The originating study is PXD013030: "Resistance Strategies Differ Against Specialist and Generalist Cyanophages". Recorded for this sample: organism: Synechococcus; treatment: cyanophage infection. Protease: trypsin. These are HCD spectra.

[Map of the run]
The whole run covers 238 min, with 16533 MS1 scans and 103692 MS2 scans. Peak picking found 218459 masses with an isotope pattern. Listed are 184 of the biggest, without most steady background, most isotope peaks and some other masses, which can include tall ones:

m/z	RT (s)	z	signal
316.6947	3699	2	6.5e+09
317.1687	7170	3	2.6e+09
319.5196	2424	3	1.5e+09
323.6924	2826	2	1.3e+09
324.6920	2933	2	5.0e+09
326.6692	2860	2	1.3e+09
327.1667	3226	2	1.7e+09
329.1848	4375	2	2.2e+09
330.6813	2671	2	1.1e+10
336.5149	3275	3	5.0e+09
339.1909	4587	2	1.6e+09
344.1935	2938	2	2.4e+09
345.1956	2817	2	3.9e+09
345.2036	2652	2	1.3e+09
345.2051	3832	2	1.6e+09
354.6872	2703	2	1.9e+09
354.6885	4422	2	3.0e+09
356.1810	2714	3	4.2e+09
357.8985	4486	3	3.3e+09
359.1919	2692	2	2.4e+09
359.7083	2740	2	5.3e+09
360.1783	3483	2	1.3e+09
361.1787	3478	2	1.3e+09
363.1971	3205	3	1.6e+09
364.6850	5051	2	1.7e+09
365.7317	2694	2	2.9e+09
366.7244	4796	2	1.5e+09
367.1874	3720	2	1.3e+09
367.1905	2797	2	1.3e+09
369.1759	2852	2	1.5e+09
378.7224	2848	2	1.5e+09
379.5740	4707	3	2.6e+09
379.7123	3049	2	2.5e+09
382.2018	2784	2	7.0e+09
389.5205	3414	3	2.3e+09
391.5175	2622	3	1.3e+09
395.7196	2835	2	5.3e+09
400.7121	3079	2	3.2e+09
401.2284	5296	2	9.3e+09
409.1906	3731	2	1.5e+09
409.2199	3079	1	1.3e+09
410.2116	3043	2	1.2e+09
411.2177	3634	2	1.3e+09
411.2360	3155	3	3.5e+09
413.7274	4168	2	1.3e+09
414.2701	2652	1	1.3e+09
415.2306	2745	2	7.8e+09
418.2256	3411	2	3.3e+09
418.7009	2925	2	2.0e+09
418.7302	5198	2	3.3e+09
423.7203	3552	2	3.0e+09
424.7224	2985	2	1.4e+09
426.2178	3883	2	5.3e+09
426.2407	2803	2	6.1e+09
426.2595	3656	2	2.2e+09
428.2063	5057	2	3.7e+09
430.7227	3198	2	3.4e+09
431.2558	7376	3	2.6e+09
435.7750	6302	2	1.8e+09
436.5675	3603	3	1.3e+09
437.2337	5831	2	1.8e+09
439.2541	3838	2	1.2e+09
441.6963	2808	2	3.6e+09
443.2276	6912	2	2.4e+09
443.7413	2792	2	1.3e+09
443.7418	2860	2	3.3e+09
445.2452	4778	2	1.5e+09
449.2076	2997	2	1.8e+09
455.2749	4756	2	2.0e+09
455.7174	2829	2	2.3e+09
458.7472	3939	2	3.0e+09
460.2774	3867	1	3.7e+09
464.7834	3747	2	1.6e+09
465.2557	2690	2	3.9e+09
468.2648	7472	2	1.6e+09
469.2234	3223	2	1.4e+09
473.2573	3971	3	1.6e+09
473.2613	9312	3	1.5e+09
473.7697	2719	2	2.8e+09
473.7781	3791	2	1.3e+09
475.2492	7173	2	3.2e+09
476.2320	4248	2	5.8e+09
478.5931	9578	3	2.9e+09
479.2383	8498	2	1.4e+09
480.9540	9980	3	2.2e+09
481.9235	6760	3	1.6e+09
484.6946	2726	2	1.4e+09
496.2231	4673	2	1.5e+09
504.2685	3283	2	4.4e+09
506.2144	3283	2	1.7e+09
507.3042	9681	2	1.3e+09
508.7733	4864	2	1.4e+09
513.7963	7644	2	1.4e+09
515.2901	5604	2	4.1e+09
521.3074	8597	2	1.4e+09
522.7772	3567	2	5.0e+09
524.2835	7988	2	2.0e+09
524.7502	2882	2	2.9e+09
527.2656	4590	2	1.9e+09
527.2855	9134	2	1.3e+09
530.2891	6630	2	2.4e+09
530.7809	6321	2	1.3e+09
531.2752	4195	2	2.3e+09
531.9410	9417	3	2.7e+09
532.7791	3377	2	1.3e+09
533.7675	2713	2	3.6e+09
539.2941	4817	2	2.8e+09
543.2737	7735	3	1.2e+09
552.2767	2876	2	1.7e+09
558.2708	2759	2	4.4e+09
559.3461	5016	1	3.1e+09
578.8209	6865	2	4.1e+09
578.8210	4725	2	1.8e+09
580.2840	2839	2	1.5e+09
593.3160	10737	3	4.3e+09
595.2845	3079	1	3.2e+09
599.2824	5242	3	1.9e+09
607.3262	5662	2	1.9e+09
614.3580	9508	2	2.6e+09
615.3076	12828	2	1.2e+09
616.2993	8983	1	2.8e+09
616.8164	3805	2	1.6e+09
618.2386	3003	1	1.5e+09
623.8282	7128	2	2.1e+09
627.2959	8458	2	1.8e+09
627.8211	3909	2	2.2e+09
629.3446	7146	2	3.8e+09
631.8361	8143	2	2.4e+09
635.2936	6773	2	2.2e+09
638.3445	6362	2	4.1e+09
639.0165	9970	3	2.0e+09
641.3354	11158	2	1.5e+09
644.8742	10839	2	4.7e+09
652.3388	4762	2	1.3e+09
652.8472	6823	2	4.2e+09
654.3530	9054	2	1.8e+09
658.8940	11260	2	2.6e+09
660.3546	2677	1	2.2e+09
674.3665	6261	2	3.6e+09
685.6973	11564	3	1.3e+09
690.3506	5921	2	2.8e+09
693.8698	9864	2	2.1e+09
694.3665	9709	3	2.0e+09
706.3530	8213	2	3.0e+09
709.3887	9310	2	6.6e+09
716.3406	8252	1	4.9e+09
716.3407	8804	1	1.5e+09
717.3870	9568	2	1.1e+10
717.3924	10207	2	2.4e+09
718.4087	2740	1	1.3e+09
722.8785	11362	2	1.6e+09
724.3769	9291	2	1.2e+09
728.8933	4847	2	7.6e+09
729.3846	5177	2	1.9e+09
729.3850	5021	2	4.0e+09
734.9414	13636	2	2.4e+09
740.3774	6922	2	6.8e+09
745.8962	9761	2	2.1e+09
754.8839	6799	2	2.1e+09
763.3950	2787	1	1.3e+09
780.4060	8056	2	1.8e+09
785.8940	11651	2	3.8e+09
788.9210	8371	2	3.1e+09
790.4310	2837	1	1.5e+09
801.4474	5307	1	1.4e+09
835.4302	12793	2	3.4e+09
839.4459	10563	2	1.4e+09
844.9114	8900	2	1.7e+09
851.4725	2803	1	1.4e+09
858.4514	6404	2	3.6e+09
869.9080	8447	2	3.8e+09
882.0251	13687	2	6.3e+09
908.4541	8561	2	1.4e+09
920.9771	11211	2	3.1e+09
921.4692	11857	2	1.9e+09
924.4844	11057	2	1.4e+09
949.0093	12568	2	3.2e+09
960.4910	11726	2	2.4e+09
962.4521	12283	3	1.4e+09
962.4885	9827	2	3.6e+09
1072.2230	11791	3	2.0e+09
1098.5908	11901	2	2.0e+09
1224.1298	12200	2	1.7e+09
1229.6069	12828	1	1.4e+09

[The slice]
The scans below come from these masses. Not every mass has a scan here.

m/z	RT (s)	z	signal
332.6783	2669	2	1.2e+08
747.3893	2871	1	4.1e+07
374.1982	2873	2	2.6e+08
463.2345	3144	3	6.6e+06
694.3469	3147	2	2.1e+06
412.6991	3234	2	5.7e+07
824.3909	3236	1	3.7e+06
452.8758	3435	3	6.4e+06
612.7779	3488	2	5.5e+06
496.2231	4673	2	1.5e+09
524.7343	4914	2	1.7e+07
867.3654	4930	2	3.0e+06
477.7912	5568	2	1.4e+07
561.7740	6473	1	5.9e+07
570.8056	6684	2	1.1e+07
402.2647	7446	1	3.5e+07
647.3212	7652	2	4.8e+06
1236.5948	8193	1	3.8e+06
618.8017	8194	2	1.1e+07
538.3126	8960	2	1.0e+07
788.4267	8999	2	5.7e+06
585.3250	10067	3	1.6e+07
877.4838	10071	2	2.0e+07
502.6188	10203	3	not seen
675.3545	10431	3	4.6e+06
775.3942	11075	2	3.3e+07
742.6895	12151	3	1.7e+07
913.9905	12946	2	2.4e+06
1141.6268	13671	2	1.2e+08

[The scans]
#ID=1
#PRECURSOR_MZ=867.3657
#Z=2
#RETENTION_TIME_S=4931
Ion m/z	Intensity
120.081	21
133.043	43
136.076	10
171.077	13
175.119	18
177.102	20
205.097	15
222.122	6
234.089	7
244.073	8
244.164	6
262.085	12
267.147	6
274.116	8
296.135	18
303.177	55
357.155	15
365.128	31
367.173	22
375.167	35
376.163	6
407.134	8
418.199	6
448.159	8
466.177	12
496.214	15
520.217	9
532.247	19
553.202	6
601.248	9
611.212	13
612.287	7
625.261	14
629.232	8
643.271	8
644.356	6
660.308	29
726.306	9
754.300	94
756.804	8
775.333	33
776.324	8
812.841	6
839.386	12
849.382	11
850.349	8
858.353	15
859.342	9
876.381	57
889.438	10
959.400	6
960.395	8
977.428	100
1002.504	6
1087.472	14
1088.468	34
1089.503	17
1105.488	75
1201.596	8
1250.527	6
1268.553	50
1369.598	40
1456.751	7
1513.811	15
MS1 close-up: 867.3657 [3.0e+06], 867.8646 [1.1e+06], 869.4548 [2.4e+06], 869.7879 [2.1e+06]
Shortlist:
1. GFC(cam)TYQTTDQNDQR (very high, 99%)
Ion assignments: immonium F (120.081) | immonium C(cam) (133.043) | immonium Y (136.076) | y1 (175.119) | a2 (177.102) | b2 (205.097) | int. C(cam)T-CO (234.089) | int. C(cam)T-H2O (244.073) | int. C(cam)T (262.085) | y2 (303.177) | b3 (365.128) | b4 (466.177) | y4 (532.247) | y5 (660.308) | y12-NH3++ (756.804) | y6 (775.333) | b7 (858.353) | y7 (876.381) | b8 (959.400) | y8-NH3 (960.395) | y8 (977.428) | y9-H2O (1087.472) | y9-NH3 (1088.468) | y9 (1105.488) | y10 (1268.553) | y11 (1369.598)

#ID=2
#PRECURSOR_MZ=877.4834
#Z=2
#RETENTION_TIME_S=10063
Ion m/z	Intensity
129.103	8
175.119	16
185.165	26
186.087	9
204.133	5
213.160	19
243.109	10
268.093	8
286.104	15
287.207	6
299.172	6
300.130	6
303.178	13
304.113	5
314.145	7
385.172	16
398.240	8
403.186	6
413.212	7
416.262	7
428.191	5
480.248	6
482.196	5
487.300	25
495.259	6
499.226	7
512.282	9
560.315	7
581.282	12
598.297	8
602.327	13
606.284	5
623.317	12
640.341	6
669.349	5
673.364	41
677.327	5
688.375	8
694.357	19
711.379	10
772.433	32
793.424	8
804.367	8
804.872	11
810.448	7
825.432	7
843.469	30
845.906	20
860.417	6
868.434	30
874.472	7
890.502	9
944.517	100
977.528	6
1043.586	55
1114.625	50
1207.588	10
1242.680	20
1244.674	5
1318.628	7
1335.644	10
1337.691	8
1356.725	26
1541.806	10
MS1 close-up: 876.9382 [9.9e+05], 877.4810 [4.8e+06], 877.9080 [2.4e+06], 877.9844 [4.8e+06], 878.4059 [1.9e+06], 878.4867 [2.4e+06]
Shortlist:
1. VIGQNQAVTAVADAIQR (very high, 99%)
Ion assignments: y1 (175.119) | a2 (185.165) | int. GQ (186.087) | b2 (213.160) | int. QN (243.109) | int. IGQ (299.172) | int. GQN (300.130) | y2 (303.178) | int. NQA (314.145) | b4 (398.240) | int. IGQN (413.212) | y3 (416.262) | int. GQNQ (428.191) | y4 (487.300) | b5-NH3 (495.259) | b5 (512.282) | y5 (602.327) | b6-NH3 (623.317) | b6 (640.341) | y6 (673.364) | b7-NH3 (694.357) | b7 (711.379) | y7 (772.433) | b8-NH3 (793.424) | b8 (810.448) | y8 (843.469) | y9 (944.517) | y10 (1043.586) | y11 (1114.625) | y12 (1242.680) | y13 (1356.725) | y15 (1541.806)

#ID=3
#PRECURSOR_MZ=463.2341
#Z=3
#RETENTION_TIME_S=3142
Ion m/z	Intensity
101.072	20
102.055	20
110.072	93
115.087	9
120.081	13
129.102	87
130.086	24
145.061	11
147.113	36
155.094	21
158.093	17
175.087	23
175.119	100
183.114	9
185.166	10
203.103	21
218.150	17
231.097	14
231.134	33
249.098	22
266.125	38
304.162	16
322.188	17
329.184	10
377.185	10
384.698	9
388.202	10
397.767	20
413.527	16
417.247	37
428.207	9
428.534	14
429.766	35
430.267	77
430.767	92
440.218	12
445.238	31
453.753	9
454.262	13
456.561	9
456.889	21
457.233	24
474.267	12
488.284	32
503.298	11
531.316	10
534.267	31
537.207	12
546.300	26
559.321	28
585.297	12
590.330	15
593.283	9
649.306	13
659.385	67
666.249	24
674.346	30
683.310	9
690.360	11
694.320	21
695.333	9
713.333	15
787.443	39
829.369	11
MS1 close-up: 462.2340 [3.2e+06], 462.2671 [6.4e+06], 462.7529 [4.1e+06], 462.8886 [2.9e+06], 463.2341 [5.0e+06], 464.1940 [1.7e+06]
Shortlist:
1. KEAQQEDAALER (very high, 99%)
Ion assignments: immonium Q (101.072) | immonium E (102.055) | y1-NH3 (158.093) | y1 (175.119) | y2 (304.162) | b3 (329.184) | y3 (417.247) | b4-NH3 (440.218) | y4 (488.284) | y5 (559.321) | b5 (585.297) | y6 (674.346) | b7 (829.369)

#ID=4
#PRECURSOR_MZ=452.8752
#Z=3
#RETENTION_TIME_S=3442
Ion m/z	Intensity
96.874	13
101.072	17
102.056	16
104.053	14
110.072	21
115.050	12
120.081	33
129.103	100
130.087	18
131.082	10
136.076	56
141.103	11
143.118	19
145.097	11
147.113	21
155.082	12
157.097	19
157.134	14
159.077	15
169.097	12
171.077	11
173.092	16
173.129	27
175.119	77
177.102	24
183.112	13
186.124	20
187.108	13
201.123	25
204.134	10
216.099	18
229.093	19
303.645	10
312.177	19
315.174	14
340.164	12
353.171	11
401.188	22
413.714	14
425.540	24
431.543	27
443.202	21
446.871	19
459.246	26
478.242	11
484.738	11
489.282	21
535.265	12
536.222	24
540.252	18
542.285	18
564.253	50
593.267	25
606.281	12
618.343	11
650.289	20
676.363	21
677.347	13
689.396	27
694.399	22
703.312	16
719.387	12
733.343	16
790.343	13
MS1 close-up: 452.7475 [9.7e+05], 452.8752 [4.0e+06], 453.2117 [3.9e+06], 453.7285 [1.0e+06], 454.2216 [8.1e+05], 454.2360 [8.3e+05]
Shortlist:
1. RGTYDGTM(ox)FHR (very high, 99%)
Ion assignments: immonium M (104.053) | immonium H (110.072) | immonium F (120.081) | immonium Y (136.076) | y1 (175.119) | y4++ (303.645) | y2 (312.177) | b3 (315.174) | parent-CH4SO+++ (431.543) | parent-H2O+++ (446.871) | y3 (459.246) | b4 (478.242) | y4-CH4SO (542.285) | b5 (593.267) | y4 (606.281) | b6 (650.289)

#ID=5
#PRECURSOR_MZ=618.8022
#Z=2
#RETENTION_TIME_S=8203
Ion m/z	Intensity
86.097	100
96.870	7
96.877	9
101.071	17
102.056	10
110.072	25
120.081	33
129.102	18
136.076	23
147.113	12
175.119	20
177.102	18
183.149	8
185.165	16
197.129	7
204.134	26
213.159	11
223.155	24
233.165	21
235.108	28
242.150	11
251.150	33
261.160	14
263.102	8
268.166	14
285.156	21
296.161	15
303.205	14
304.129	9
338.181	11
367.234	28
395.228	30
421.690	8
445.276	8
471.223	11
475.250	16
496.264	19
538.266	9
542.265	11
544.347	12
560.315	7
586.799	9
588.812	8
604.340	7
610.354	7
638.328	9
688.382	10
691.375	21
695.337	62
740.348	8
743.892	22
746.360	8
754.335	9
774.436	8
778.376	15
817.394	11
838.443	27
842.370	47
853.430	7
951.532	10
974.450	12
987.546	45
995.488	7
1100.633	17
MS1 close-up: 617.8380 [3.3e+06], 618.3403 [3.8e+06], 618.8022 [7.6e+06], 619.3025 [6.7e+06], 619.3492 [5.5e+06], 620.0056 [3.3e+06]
Shortlist:
1. (pyro)-QALVM(ox)GYGDVGK (very high, 99%)
Ion assignments: immonium L/I (86.097) | immonium Q (101.071) | y1-H2O (129.102) | immonium Y (136.076) | y1 (147.113) | y2 (204.134) | a3 (268.166) | b3 (296.161) | y3 (303.205) | a4 (367.234) | b4 (395.228) | y8++ (421.690) | y9++ (471.223) | y5 (475.250) | b5 (542.265) | parent-CH4SO++ (586.799) | y7 (695.337) | y8-CH4SO (778.376) | y8 (842.370)

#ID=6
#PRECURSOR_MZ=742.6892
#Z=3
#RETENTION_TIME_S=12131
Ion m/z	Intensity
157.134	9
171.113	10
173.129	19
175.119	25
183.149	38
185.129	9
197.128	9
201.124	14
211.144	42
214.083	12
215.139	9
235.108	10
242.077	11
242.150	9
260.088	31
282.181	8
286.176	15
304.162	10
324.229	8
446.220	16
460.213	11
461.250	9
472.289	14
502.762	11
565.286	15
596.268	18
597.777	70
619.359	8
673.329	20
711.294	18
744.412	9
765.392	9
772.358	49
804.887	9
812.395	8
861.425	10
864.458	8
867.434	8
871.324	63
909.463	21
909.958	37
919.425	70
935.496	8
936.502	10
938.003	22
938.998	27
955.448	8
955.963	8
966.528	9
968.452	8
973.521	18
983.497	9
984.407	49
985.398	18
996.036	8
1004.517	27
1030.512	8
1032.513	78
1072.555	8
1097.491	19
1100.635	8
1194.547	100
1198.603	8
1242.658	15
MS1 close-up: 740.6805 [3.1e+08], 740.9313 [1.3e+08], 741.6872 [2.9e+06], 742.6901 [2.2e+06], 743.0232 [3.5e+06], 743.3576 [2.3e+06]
Shortlist:
1. SGGREGIDFLPLIC(cam)DYEER (very high, 99%)
Ion assignments: int. GI (171.113) | y1 (175.119) | int. LP-CO (183.149) | int. LP (211.144) | b5-H2O++ (235.108) | y2 (304.162) | int. LPL (324.229) | b9++ (460.213) | b11++ (565.286) | y4 (596.268) | y9++ (597.777) | y5 (711.294) | b8 (772.358) | y6 (871.324) | b9 (919.425) | y7 (984.407) | a10 (1004.517) | b10 (1032.513) | y8 (1097.491) | y9 (1194.547) | b12 (1242.658)

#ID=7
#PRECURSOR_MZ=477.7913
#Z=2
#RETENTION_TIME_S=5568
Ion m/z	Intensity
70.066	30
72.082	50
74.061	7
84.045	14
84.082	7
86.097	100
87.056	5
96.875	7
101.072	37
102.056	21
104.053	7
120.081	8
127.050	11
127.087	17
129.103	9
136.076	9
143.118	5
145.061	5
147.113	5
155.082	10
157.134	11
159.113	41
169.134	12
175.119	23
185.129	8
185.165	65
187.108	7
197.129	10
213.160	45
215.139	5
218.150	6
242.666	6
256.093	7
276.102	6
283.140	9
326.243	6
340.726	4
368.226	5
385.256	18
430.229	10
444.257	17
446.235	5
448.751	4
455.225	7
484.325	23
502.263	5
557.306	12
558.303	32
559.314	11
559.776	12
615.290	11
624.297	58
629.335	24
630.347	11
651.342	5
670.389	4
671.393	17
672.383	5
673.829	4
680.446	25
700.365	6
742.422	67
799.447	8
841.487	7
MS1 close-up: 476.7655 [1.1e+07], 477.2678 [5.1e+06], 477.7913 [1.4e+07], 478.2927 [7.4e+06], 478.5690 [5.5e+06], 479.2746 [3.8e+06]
Shortlist:
1. IVLANPTAR (very high, 99%)
Ion assignments: immonium P (70.066) | immonium V (72.082) | immonium T (74.061) | immonium L/I (86.097) | immonium N (87.056) | int. LA-CO (157.134) | y1 (175.119) | int. LA (185.129) | a2 (185.165) | b2 (213.160) | b3 (326.243) | y4 (444.257) | y5 (558.303) | y6 (629.335) | y7 (742.422) | y8 (841.487)
Likely interfering peptide: GPQIGDPIR (2+, m/z 476.77): b2 (155.082) | b3 (283.140) | y3 (385.256) | y5 (557.306) | y6 (670.389)

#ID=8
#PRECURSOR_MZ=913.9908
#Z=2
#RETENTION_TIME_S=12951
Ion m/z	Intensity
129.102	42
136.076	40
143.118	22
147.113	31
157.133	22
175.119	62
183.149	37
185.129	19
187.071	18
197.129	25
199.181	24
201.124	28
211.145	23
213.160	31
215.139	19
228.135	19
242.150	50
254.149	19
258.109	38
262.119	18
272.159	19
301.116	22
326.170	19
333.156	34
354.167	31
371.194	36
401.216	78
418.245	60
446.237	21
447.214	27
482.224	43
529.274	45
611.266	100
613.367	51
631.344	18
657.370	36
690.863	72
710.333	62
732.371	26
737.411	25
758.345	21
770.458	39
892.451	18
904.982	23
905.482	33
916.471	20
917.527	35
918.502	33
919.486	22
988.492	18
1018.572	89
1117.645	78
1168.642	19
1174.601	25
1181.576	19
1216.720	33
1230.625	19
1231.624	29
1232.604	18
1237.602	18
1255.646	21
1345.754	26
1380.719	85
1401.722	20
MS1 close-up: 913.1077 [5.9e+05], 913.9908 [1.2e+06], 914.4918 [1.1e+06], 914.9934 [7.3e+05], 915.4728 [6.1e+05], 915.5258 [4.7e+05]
Shortlist:
1. (pyro)-QELQEVVTFLKQPER (very high, 99%)
Ion assignments: y1 (175.119) | int. VT (201.124) | int. LQ (242.150) | int. QE (258.109) | a3 (326.170) | b3 (354.167) | int. ELQ (371.194) | y3 (401.216) | b4 (482.224) | y4 (529.274) | b5 (611.266) | y5 (657.370) | b6 (710.333) | y12++ (737.411) | y6 (770.458) | b8-H2O (892.451) | parent-H2O++ (904.982) | parent-NH3++ (905.482) | y7 (917.527) | y8 (1018.572) | y9 (1117.645) | y10 (1216.720) | y11 (1345.754)

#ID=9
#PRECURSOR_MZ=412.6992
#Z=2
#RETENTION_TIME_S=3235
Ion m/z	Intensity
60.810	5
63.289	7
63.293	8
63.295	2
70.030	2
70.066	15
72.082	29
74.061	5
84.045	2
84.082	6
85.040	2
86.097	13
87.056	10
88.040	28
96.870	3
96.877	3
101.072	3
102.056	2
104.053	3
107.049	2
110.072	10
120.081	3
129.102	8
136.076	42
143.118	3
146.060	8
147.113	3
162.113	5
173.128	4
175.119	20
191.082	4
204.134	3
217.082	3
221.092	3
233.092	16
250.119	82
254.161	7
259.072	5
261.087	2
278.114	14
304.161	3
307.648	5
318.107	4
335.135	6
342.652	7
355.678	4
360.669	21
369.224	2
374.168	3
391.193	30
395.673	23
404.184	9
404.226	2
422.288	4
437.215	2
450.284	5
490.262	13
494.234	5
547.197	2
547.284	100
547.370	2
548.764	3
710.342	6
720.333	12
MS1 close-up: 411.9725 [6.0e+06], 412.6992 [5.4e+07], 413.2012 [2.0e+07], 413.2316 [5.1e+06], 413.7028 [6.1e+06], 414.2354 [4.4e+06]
Shortlist:
1. NYGVSER (very high, 99%)
Ion assignments: immonium V (72.082) | immonium E-H2O (84.045) | a1 (87.056) | immonium E (102.056) | immonium Y (136.076) | y1 (175.119) | int. SE (217.082) | int. YG (221.092) | a2 (250.119) | b2-NH3 (261.087) | b2 (278.114) | y2 (304.161) | b3-NH3 (318.107) | b3 (335.135) | y6++ (355.678) | y3-NH3 (374.168) | y3 (391.193) | parent-NH3++ (404.184) | y4 (490.262) | y5 (547.284) | y6 (710.342)

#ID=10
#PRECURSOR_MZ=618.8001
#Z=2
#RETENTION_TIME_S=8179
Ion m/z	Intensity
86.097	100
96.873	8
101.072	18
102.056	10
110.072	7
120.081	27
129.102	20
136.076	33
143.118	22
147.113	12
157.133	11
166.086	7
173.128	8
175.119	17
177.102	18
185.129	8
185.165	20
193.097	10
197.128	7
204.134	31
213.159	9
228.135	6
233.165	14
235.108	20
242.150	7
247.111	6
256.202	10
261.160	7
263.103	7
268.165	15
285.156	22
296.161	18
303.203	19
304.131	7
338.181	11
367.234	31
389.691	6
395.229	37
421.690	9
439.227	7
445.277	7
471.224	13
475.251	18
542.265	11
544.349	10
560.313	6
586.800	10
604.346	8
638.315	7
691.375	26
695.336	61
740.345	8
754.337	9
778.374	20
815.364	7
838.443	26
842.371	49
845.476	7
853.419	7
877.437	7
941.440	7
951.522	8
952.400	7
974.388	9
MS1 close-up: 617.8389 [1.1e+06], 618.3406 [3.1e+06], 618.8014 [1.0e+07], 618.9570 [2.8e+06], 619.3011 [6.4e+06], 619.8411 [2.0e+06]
The same precursor as scan 5 and at about the same time. Recurring here: scan 5's y1, y2, y3, y5, y7, y8, y8++ and y9++.
Shortlist:
1. (pyro)-QALVM(ox)GYGDVGK (very high, 99%)
Ion assignments: immonium L/I (86.097) | immonium Q (101.072) | y1-H2O (129.102) | immonium Y (136.076) | y1 (147.113) | int. AL-CO (157.133) | int. AL (185.129) | int. LV-CO (185.165) | y2 (204.134) | int. LV (213.159) | int. VM(ox) (247.111) | a3 (268.165) | b3 (296.161) | y3 (303.203) | int. VM(ox)G (304.131) | a4 (367.234) | y8-CH4SO++ (389.691) | b4 (395.229) | y8++ (421.690) | y9-CH4SO++ (439.227) | y9++ (471.224) | y5 (475.251) | b5 (542.265) | parent-CH4SO++ (586.800) | y6 (638.315) | y7 (695.336) | y8-CH4SO (778.374) | y8 (842.371) | y9-CH4SO (877.437) | y9 (941.440)

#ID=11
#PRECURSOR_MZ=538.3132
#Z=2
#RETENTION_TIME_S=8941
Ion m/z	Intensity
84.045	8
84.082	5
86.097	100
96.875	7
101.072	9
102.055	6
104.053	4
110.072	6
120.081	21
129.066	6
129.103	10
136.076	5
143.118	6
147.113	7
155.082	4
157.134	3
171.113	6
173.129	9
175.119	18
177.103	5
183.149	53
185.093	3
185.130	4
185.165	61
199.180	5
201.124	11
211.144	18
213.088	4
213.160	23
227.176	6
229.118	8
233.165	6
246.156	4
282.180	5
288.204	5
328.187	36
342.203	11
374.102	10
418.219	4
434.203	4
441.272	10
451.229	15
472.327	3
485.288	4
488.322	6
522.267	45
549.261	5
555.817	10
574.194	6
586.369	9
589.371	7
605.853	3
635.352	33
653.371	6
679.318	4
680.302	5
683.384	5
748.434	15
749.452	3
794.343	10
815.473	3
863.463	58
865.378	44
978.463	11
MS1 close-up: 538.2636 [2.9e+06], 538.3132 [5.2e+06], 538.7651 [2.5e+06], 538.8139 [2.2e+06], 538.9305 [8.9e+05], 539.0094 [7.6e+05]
Shortlist:
1. VIDLLAP(ox)YR (moderate, 75%)
2. none of these (very low, 25%)
Ion assignments: immonium L/I (86.097) | immonium Y (136.076) | int. LA-CO (157.134) | y1 (175.119) | int. AP(ox) (185.093) | int. LA (185.130) | a2 (185.165) | int. LL-CO (199.180) | int. ID-CO (201.124) | b2 (213.160) | int. LL (227.176) | int. ID (229.118) | b3 (328.187) | int. IDL (342.203) | y3-NH3 (434.203) | b4 (441.272) | y3 (451.229) | y4 (522.267) | y5 (635.352) | y6 (748.434) | y7 (863.463)

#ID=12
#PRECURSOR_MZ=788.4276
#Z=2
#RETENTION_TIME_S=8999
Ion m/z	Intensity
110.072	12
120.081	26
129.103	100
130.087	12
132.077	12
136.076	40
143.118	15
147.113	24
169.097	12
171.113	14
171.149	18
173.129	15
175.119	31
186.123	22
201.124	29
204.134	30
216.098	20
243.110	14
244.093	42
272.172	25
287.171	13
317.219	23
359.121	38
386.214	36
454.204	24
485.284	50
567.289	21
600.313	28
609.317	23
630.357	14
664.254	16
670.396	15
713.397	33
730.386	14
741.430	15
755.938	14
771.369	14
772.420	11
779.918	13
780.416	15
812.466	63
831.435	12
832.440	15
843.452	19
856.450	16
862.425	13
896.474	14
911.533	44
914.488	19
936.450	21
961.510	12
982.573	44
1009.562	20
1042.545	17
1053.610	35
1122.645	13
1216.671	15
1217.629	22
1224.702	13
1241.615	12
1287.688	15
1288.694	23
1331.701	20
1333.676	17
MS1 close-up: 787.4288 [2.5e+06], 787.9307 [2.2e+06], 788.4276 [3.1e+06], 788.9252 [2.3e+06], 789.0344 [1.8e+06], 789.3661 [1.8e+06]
Shortlist:
1. (cam)-TSAHLLTYDSILGK (low, 55%)
2. TSAH(cam)LLTYDSILGK (very low, 5%)
3. none of these (low, 40%)
Same sequence; the site is what is uncertain.
Ion assignments (first sequence): immonium H (110.072) | y1-H2O (129.103) | y1-NH3 (130.087) | immonium Y (136.076) | y1 (147.113) | y2-H2O (186.123) | y2 (204.134) | y3 (317.219) | b4 (454.204) | b5 (567.289) | y11++ (630.357) | y8 (896.474) | y9 (1009.562) | y10 (1122.645) | b11-H2O (1241.615)

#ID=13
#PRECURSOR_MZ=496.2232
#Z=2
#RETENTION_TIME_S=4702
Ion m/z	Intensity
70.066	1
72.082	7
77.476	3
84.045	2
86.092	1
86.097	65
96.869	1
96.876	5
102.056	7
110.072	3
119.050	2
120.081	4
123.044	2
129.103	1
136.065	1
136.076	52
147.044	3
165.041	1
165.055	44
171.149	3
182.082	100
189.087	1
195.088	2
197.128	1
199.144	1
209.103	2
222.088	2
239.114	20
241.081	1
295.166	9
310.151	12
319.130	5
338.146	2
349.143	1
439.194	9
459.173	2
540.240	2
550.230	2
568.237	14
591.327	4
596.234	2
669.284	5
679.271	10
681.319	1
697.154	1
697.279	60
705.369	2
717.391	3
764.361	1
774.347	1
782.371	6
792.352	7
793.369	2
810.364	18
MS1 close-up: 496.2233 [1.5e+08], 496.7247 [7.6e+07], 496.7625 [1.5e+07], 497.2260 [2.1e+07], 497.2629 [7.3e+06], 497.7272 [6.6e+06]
Shortlist:
1. THAEEELY (very high, 99%)
Ion assignments: immonium E-H2O (84.045) | immonium L/I (86.097) | immonium E (102.056) | immonium H (110.072) | immonium Y (136.076) | y1 (182.082) | int. HA (209.103) | b2 (239.114) | y2 (295.166) | b3 (310.151) | int. HAE (338.146) | b6++ (349.143) | b4 (439.194) | int. AEEE (459.173) | a5 (540.240) | b5-H2O (550.230) | b5 (568.237) | a6 (669.284) | b6-H2O (679.271) | b6 (697.279) | a7 (782.371) | b7-H2O (792.352) | b7 (810.364)

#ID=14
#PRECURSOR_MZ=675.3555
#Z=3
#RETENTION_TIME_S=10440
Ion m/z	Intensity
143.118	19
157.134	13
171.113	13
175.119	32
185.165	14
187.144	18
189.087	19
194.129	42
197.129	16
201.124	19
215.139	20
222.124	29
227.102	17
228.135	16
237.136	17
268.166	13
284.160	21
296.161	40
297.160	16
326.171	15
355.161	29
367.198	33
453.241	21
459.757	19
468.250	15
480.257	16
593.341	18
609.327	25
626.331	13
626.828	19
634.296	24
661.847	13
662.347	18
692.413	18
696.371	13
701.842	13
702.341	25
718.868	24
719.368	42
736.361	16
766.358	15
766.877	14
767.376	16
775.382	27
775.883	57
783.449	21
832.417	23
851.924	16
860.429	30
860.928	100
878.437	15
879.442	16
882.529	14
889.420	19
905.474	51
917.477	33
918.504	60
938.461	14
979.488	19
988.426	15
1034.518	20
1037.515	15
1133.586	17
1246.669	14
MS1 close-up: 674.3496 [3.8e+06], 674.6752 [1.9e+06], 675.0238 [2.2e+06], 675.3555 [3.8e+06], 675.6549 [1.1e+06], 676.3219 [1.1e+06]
Shortlist:
1. VHYAYPTGLTPEVLAAYR picked at isotope +3 (high, 90%)
Ion assignments: y1 (175.119) | b2 (237.136) | y8++ (459.757) | y4 (480.257) | y5 (593.341) | b5 (634.296) | y6 (692.413) | b8 (889.420) | y8 (918.504)

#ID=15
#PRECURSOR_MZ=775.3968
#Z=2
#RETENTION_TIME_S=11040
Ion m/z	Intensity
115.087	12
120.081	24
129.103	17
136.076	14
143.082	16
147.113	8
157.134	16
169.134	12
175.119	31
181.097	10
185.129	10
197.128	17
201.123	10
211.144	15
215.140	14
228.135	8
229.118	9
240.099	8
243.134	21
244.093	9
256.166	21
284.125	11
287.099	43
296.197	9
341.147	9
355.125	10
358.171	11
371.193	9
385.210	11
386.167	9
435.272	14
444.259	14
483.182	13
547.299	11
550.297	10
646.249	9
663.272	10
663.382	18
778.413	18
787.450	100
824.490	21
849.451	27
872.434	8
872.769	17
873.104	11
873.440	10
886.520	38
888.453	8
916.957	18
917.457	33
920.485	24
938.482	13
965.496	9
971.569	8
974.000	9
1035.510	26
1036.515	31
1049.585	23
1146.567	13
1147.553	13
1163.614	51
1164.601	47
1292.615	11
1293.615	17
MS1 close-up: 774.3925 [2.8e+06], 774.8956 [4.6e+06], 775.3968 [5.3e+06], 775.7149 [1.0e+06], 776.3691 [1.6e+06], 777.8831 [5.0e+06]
Shortlist:
1. DGNVNYVPLMALSR picked at isotope +1 (high, 90%)
Ion assignments: immonium Y (136.076) | y1 (175.119) | b3 (287.099) | a4 (358.171) | b4 (386.167) | b5-NH3 (483.182) | b6-NH3 (646.249) | b6 (663.272) | y7 (787.450) | y8 (886.520) | y9 (1049.585) | y10 (1163.614)

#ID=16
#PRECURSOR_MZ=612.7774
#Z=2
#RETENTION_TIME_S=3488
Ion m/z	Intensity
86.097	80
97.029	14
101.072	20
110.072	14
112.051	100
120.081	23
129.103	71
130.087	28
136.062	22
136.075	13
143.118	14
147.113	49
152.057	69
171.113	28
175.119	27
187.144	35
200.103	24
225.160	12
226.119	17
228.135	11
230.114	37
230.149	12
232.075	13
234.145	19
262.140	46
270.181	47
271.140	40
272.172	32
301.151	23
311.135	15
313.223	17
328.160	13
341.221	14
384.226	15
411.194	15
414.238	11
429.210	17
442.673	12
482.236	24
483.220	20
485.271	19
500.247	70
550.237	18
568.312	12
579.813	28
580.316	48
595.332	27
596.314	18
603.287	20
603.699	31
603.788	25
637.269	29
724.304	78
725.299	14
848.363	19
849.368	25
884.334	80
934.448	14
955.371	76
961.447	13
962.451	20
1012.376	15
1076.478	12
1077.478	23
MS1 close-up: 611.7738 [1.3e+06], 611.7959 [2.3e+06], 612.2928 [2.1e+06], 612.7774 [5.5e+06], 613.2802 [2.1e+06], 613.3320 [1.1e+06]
Shortlist:
1. LGVAC(cam)SSGSAC(cam)R (very high, 99%)
Ion assignments: immonium L/I (86.097) | a2 (143.118) | b2 (171.113) | y1 (175.119) | int. GVA (228.135) | b3 (270.181) | a4 (313.223) | b4 (341.221) | y8++ (442.673) | y5 (550.237) | y6 (637.269) | y7 (724.304) | y8 (884.334) | y9 (955.371)

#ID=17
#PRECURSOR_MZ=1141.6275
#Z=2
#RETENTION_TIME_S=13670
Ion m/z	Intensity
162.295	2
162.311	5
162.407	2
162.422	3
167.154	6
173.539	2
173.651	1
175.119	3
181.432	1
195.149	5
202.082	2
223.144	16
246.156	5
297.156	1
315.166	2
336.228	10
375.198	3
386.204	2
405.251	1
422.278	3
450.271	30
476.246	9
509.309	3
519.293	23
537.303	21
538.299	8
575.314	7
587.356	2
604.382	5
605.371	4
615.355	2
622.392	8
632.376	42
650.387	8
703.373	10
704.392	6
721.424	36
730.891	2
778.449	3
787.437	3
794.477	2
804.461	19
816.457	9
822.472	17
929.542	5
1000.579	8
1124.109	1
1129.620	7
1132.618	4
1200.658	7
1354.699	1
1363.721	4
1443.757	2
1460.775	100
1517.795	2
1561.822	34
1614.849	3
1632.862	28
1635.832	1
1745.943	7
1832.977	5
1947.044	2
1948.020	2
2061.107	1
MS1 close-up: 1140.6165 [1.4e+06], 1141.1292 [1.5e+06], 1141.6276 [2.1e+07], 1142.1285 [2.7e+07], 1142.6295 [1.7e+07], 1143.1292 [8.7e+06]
Shortlist:
1. TVALIEDPLLFGTDPQWPLR picked at isotope +1 (low, 40%)
2. none of these (low, 60%)
Ion assignments: y1 (175.119) | parent-NH3++ (1132.618)

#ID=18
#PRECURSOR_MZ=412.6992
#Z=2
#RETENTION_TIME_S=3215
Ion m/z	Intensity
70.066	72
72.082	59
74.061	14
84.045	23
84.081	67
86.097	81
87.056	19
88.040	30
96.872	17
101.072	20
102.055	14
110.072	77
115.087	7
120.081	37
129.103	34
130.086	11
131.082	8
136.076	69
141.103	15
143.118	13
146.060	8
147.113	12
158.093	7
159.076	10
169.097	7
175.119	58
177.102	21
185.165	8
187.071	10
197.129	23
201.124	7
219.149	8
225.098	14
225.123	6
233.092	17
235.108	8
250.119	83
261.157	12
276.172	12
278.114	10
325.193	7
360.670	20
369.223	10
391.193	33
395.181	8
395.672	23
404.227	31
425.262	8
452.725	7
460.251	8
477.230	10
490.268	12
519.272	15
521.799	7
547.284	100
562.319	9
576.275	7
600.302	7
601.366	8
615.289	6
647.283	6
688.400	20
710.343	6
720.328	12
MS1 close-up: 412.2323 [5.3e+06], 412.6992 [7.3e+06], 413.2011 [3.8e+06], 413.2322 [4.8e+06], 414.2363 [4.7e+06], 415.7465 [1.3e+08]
Same precursor as scan 9 and at about the same time. The peaks in common include that scan's b2, y1, y3, y4, y5 and y6.
Shortlist:
1. NYGVSER (very high, 98%)
Ion assignments: immonium V (72.082) | immonium E-H2O (84.045) | a1 (87.056) | immonium E (102.055) | immonium Y (136.076) | y1-NH3 (158.093) | y1 (175.119) | a2 (250.119) | b2 (278.114) | y3 (391.193) | y4 (490.268) | y5 (547.284) | y6 (710.343)

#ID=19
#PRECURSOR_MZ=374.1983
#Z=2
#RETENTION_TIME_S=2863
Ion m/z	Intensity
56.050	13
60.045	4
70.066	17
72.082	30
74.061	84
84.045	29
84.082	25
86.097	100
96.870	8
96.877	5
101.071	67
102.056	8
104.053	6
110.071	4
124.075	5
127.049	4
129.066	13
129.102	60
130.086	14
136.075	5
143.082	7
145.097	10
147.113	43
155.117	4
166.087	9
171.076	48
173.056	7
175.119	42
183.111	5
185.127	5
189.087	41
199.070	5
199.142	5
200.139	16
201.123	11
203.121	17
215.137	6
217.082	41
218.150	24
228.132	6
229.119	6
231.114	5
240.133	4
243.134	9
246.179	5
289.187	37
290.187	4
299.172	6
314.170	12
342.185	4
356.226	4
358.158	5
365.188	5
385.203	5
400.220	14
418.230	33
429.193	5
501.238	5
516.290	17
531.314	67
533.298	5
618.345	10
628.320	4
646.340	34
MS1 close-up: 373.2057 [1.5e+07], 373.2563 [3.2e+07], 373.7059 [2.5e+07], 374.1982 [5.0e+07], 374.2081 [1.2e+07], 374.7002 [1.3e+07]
Shortlist:
1. TDIEAAK (very high, 99%)
Ion assignments: a1 (74.061) | immonium E-H2O (84.045) | immonium K-NH3 (84.082) | immonium L/I (86.097) | immonium E (102.056) | y1-H2O (129.102) | y1-NH3 (130.086) | int. AA (143.082) | y1 (147.113) | a2 (189.087) | b2-H2O (199.070) | y2-H2O (200.139) | y2-NH3 (201.123) | int. IE-CO (215.137) | b2 (217.082) | y2 (218.150) | int. DI (229.119) | int. IE (243.134) | y3 (289.187) | int. IEA (314.170) | int. DIE (358.158) | y4-H2O (400.220) | y4 (418.230) | y5 (531.314) | y6 (646.340)

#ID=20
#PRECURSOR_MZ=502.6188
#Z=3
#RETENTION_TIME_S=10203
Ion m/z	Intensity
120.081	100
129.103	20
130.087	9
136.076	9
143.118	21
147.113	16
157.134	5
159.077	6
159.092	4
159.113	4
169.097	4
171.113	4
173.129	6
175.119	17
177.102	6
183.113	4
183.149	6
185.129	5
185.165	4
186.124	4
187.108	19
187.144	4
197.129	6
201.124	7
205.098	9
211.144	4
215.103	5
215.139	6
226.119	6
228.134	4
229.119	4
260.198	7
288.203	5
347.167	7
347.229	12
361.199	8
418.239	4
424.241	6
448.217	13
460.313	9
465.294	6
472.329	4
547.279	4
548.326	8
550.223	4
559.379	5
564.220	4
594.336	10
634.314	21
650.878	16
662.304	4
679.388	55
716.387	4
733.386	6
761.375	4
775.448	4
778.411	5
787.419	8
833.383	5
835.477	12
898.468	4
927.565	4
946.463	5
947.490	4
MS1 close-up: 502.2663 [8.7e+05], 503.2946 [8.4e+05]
Shortlist:
1. FGLERDDLVISLK picked at isotope +1 (very high, 99%)
Ion assignments: immonium F (120.081) | y1-H2O (129.103) | y1-NH3 (130.087) | int. GL-CO (143.118) | y1 (147.113) | int. GL (171.113) | int. IS-CO (173.129) | a2 (177.102) | int. IS-H2O (183.113) | int. IS (201.124) | b2 (205.098) | int. DL (229.119) | y2 (260.198) | y3 (347.229) | y4 (460.313) | y5 (559.379) | y10++ (594.336) | y11++ (650.878) | y12++ (679.388) | b7 (833.383) | b8 (946.463)

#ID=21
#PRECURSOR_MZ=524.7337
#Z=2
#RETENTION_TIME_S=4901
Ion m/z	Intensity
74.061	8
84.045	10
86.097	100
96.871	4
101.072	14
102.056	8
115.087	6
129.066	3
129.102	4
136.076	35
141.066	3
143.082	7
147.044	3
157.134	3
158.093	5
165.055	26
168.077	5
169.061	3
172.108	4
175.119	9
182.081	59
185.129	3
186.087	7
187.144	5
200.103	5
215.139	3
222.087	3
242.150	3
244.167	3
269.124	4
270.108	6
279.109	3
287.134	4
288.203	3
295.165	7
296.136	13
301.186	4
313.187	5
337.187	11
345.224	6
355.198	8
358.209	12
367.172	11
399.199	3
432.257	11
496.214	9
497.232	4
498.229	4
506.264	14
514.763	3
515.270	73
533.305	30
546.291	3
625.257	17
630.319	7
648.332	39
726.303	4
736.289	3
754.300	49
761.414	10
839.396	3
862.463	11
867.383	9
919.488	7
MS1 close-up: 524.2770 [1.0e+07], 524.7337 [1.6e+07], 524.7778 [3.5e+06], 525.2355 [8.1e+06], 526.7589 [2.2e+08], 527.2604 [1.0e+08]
Shortlist:
1. TH(cam)AEEELY (low, 45%)
2. (cam)-THAEEELY (very low, 25%)
3. none of these (very low, 30%)
Same sequence; the site is what is uncertain.
Ion assignments (first sequence): a1 (74.061) | immonium E-H2O (84.045) | immonium L/I (86.097) | immonium E (102.056) | immonium Y (136.076) | y1 (182.081) | y2 (295.165) | b2 (296.136) | b3 (367.172) | b4 (496.214) | b5 (625.257) | a6 (726.303) | b6-H2O (736.289) | b6 (754.300) | b7 (867.383)

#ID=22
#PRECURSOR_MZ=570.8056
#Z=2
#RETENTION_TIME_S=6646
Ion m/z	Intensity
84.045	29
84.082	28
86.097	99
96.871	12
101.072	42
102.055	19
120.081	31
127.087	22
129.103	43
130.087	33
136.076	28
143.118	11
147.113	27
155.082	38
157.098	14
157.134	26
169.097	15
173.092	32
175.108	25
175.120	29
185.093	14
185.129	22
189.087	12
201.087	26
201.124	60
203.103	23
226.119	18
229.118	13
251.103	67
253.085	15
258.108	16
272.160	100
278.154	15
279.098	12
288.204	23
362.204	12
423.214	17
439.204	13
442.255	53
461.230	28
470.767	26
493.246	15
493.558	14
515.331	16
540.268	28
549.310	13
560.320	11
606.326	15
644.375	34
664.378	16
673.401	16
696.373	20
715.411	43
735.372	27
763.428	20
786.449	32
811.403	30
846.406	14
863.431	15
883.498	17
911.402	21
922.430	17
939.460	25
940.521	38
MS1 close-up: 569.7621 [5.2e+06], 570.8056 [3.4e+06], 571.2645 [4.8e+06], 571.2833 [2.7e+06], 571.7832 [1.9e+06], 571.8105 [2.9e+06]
Shortlist:
1. AEGPAAENLLR (very high, 99%)
Ion assignments: immonium E-H2O (84.045) | immonium L/I (86.097) | immonium E (102.055) | a2 (173.092) | y1 (175.120) | b2 (201.087) | int. GPA (226.119) | b3 (258.108) | y2 (288.204) | y8++ (442.255) | y9++ (470.767) | y4 (515.331) | y5 (644.375) | y6 (715.411) | y7 (786.449) | y8 (883.498) | y9 (940.521)
Likely interfering peptide: DYQELMNTK (2+, m/z 571.26): y1 (147.113) | b2 (279.098) | y3 (362.204) | y4 (493.246) | y5 (606.326) | y6 (735.372) | y7 (863.431)

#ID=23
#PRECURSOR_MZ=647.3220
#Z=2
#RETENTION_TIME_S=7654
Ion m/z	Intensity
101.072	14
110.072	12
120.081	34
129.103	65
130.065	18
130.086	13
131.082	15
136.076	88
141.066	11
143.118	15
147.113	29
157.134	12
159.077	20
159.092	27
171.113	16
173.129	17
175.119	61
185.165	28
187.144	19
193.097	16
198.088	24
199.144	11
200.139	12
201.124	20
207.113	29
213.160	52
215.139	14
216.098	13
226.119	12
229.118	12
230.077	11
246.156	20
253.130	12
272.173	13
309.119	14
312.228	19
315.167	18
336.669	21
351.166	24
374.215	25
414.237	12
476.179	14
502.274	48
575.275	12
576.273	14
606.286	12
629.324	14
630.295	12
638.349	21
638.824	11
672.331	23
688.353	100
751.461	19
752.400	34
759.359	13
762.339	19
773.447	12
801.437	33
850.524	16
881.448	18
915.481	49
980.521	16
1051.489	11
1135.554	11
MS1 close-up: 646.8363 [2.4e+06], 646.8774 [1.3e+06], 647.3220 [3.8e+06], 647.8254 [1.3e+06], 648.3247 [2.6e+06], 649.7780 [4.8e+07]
Shortlist:
1. ASGYNLWQQAR (very high, 99%)
Ion assignments: immonium Q (101.072) | a2 (131.082) | immonium Y (136.076) | b2-H2O (141.066) | b2 (159.077) | immonium W (159.092) | y1 (175.119) | b3-H2O (198.088) | b3 (216.098) | y2 (246.156) | y3 (374.215) | b5-NH3 (476.179) | y4 (502.274) | b6 (606.286) | y5 (688.353) | y6 (801.437) | y7 (915.481)

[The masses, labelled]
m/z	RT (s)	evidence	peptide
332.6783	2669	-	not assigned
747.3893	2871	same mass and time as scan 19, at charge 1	TDIEAAK
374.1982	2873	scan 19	TDIEAAK
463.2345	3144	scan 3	KEAQQEDAALER
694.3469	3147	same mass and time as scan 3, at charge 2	KEAQQEDAALER
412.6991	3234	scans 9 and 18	NYGVSER
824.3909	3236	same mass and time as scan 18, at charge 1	NYGVSER
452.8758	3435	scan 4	RGTYDGTM(ox)FHR
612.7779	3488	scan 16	LGVAC(cam)SSGSAC(cam)R
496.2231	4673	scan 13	THAEEELY
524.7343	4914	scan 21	TH(cam)AEEELY (only a guess)
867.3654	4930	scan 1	GFC(cam)TYQTTDQNDQR
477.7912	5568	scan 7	IVLANPTAR
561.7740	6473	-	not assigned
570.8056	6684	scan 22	AEGPAAENLLR
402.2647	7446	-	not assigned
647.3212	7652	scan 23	ASGYNLWQQAR
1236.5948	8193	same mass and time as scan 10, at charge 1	(pyro)-QALVM(ox)GYGDVGK
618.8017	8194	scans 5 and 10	(pyro)-QALVM(ox)GYGDVGK
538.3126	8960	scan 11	VIDLLAP(ox)YR (uncertain)
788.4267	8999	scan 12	(cam)-TSAHLLTYDSILGK (uncertain)
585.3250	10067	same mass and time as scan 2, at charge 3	VIGQNQAVTAVADAIQR
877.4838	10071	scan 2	VIGQNQAVTAVADAIQR
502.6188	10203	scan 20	FGLERDDLVISLK picked at isotope +1
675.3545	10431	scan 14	VHYAYPTGLTPEVLAAYR picked at isotope +3
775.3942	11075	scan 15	DGNVNYVPLMALSR picked at isotope +1
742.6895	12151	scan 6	SGGREGIDFLPLIC(cam)DYEER
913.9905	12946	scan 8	(pyro)-QELQEVVTFLKQPER
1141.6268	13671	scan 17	TVALIEDPLLFGTDPQWPLR picked at isotope +1 (only a guess)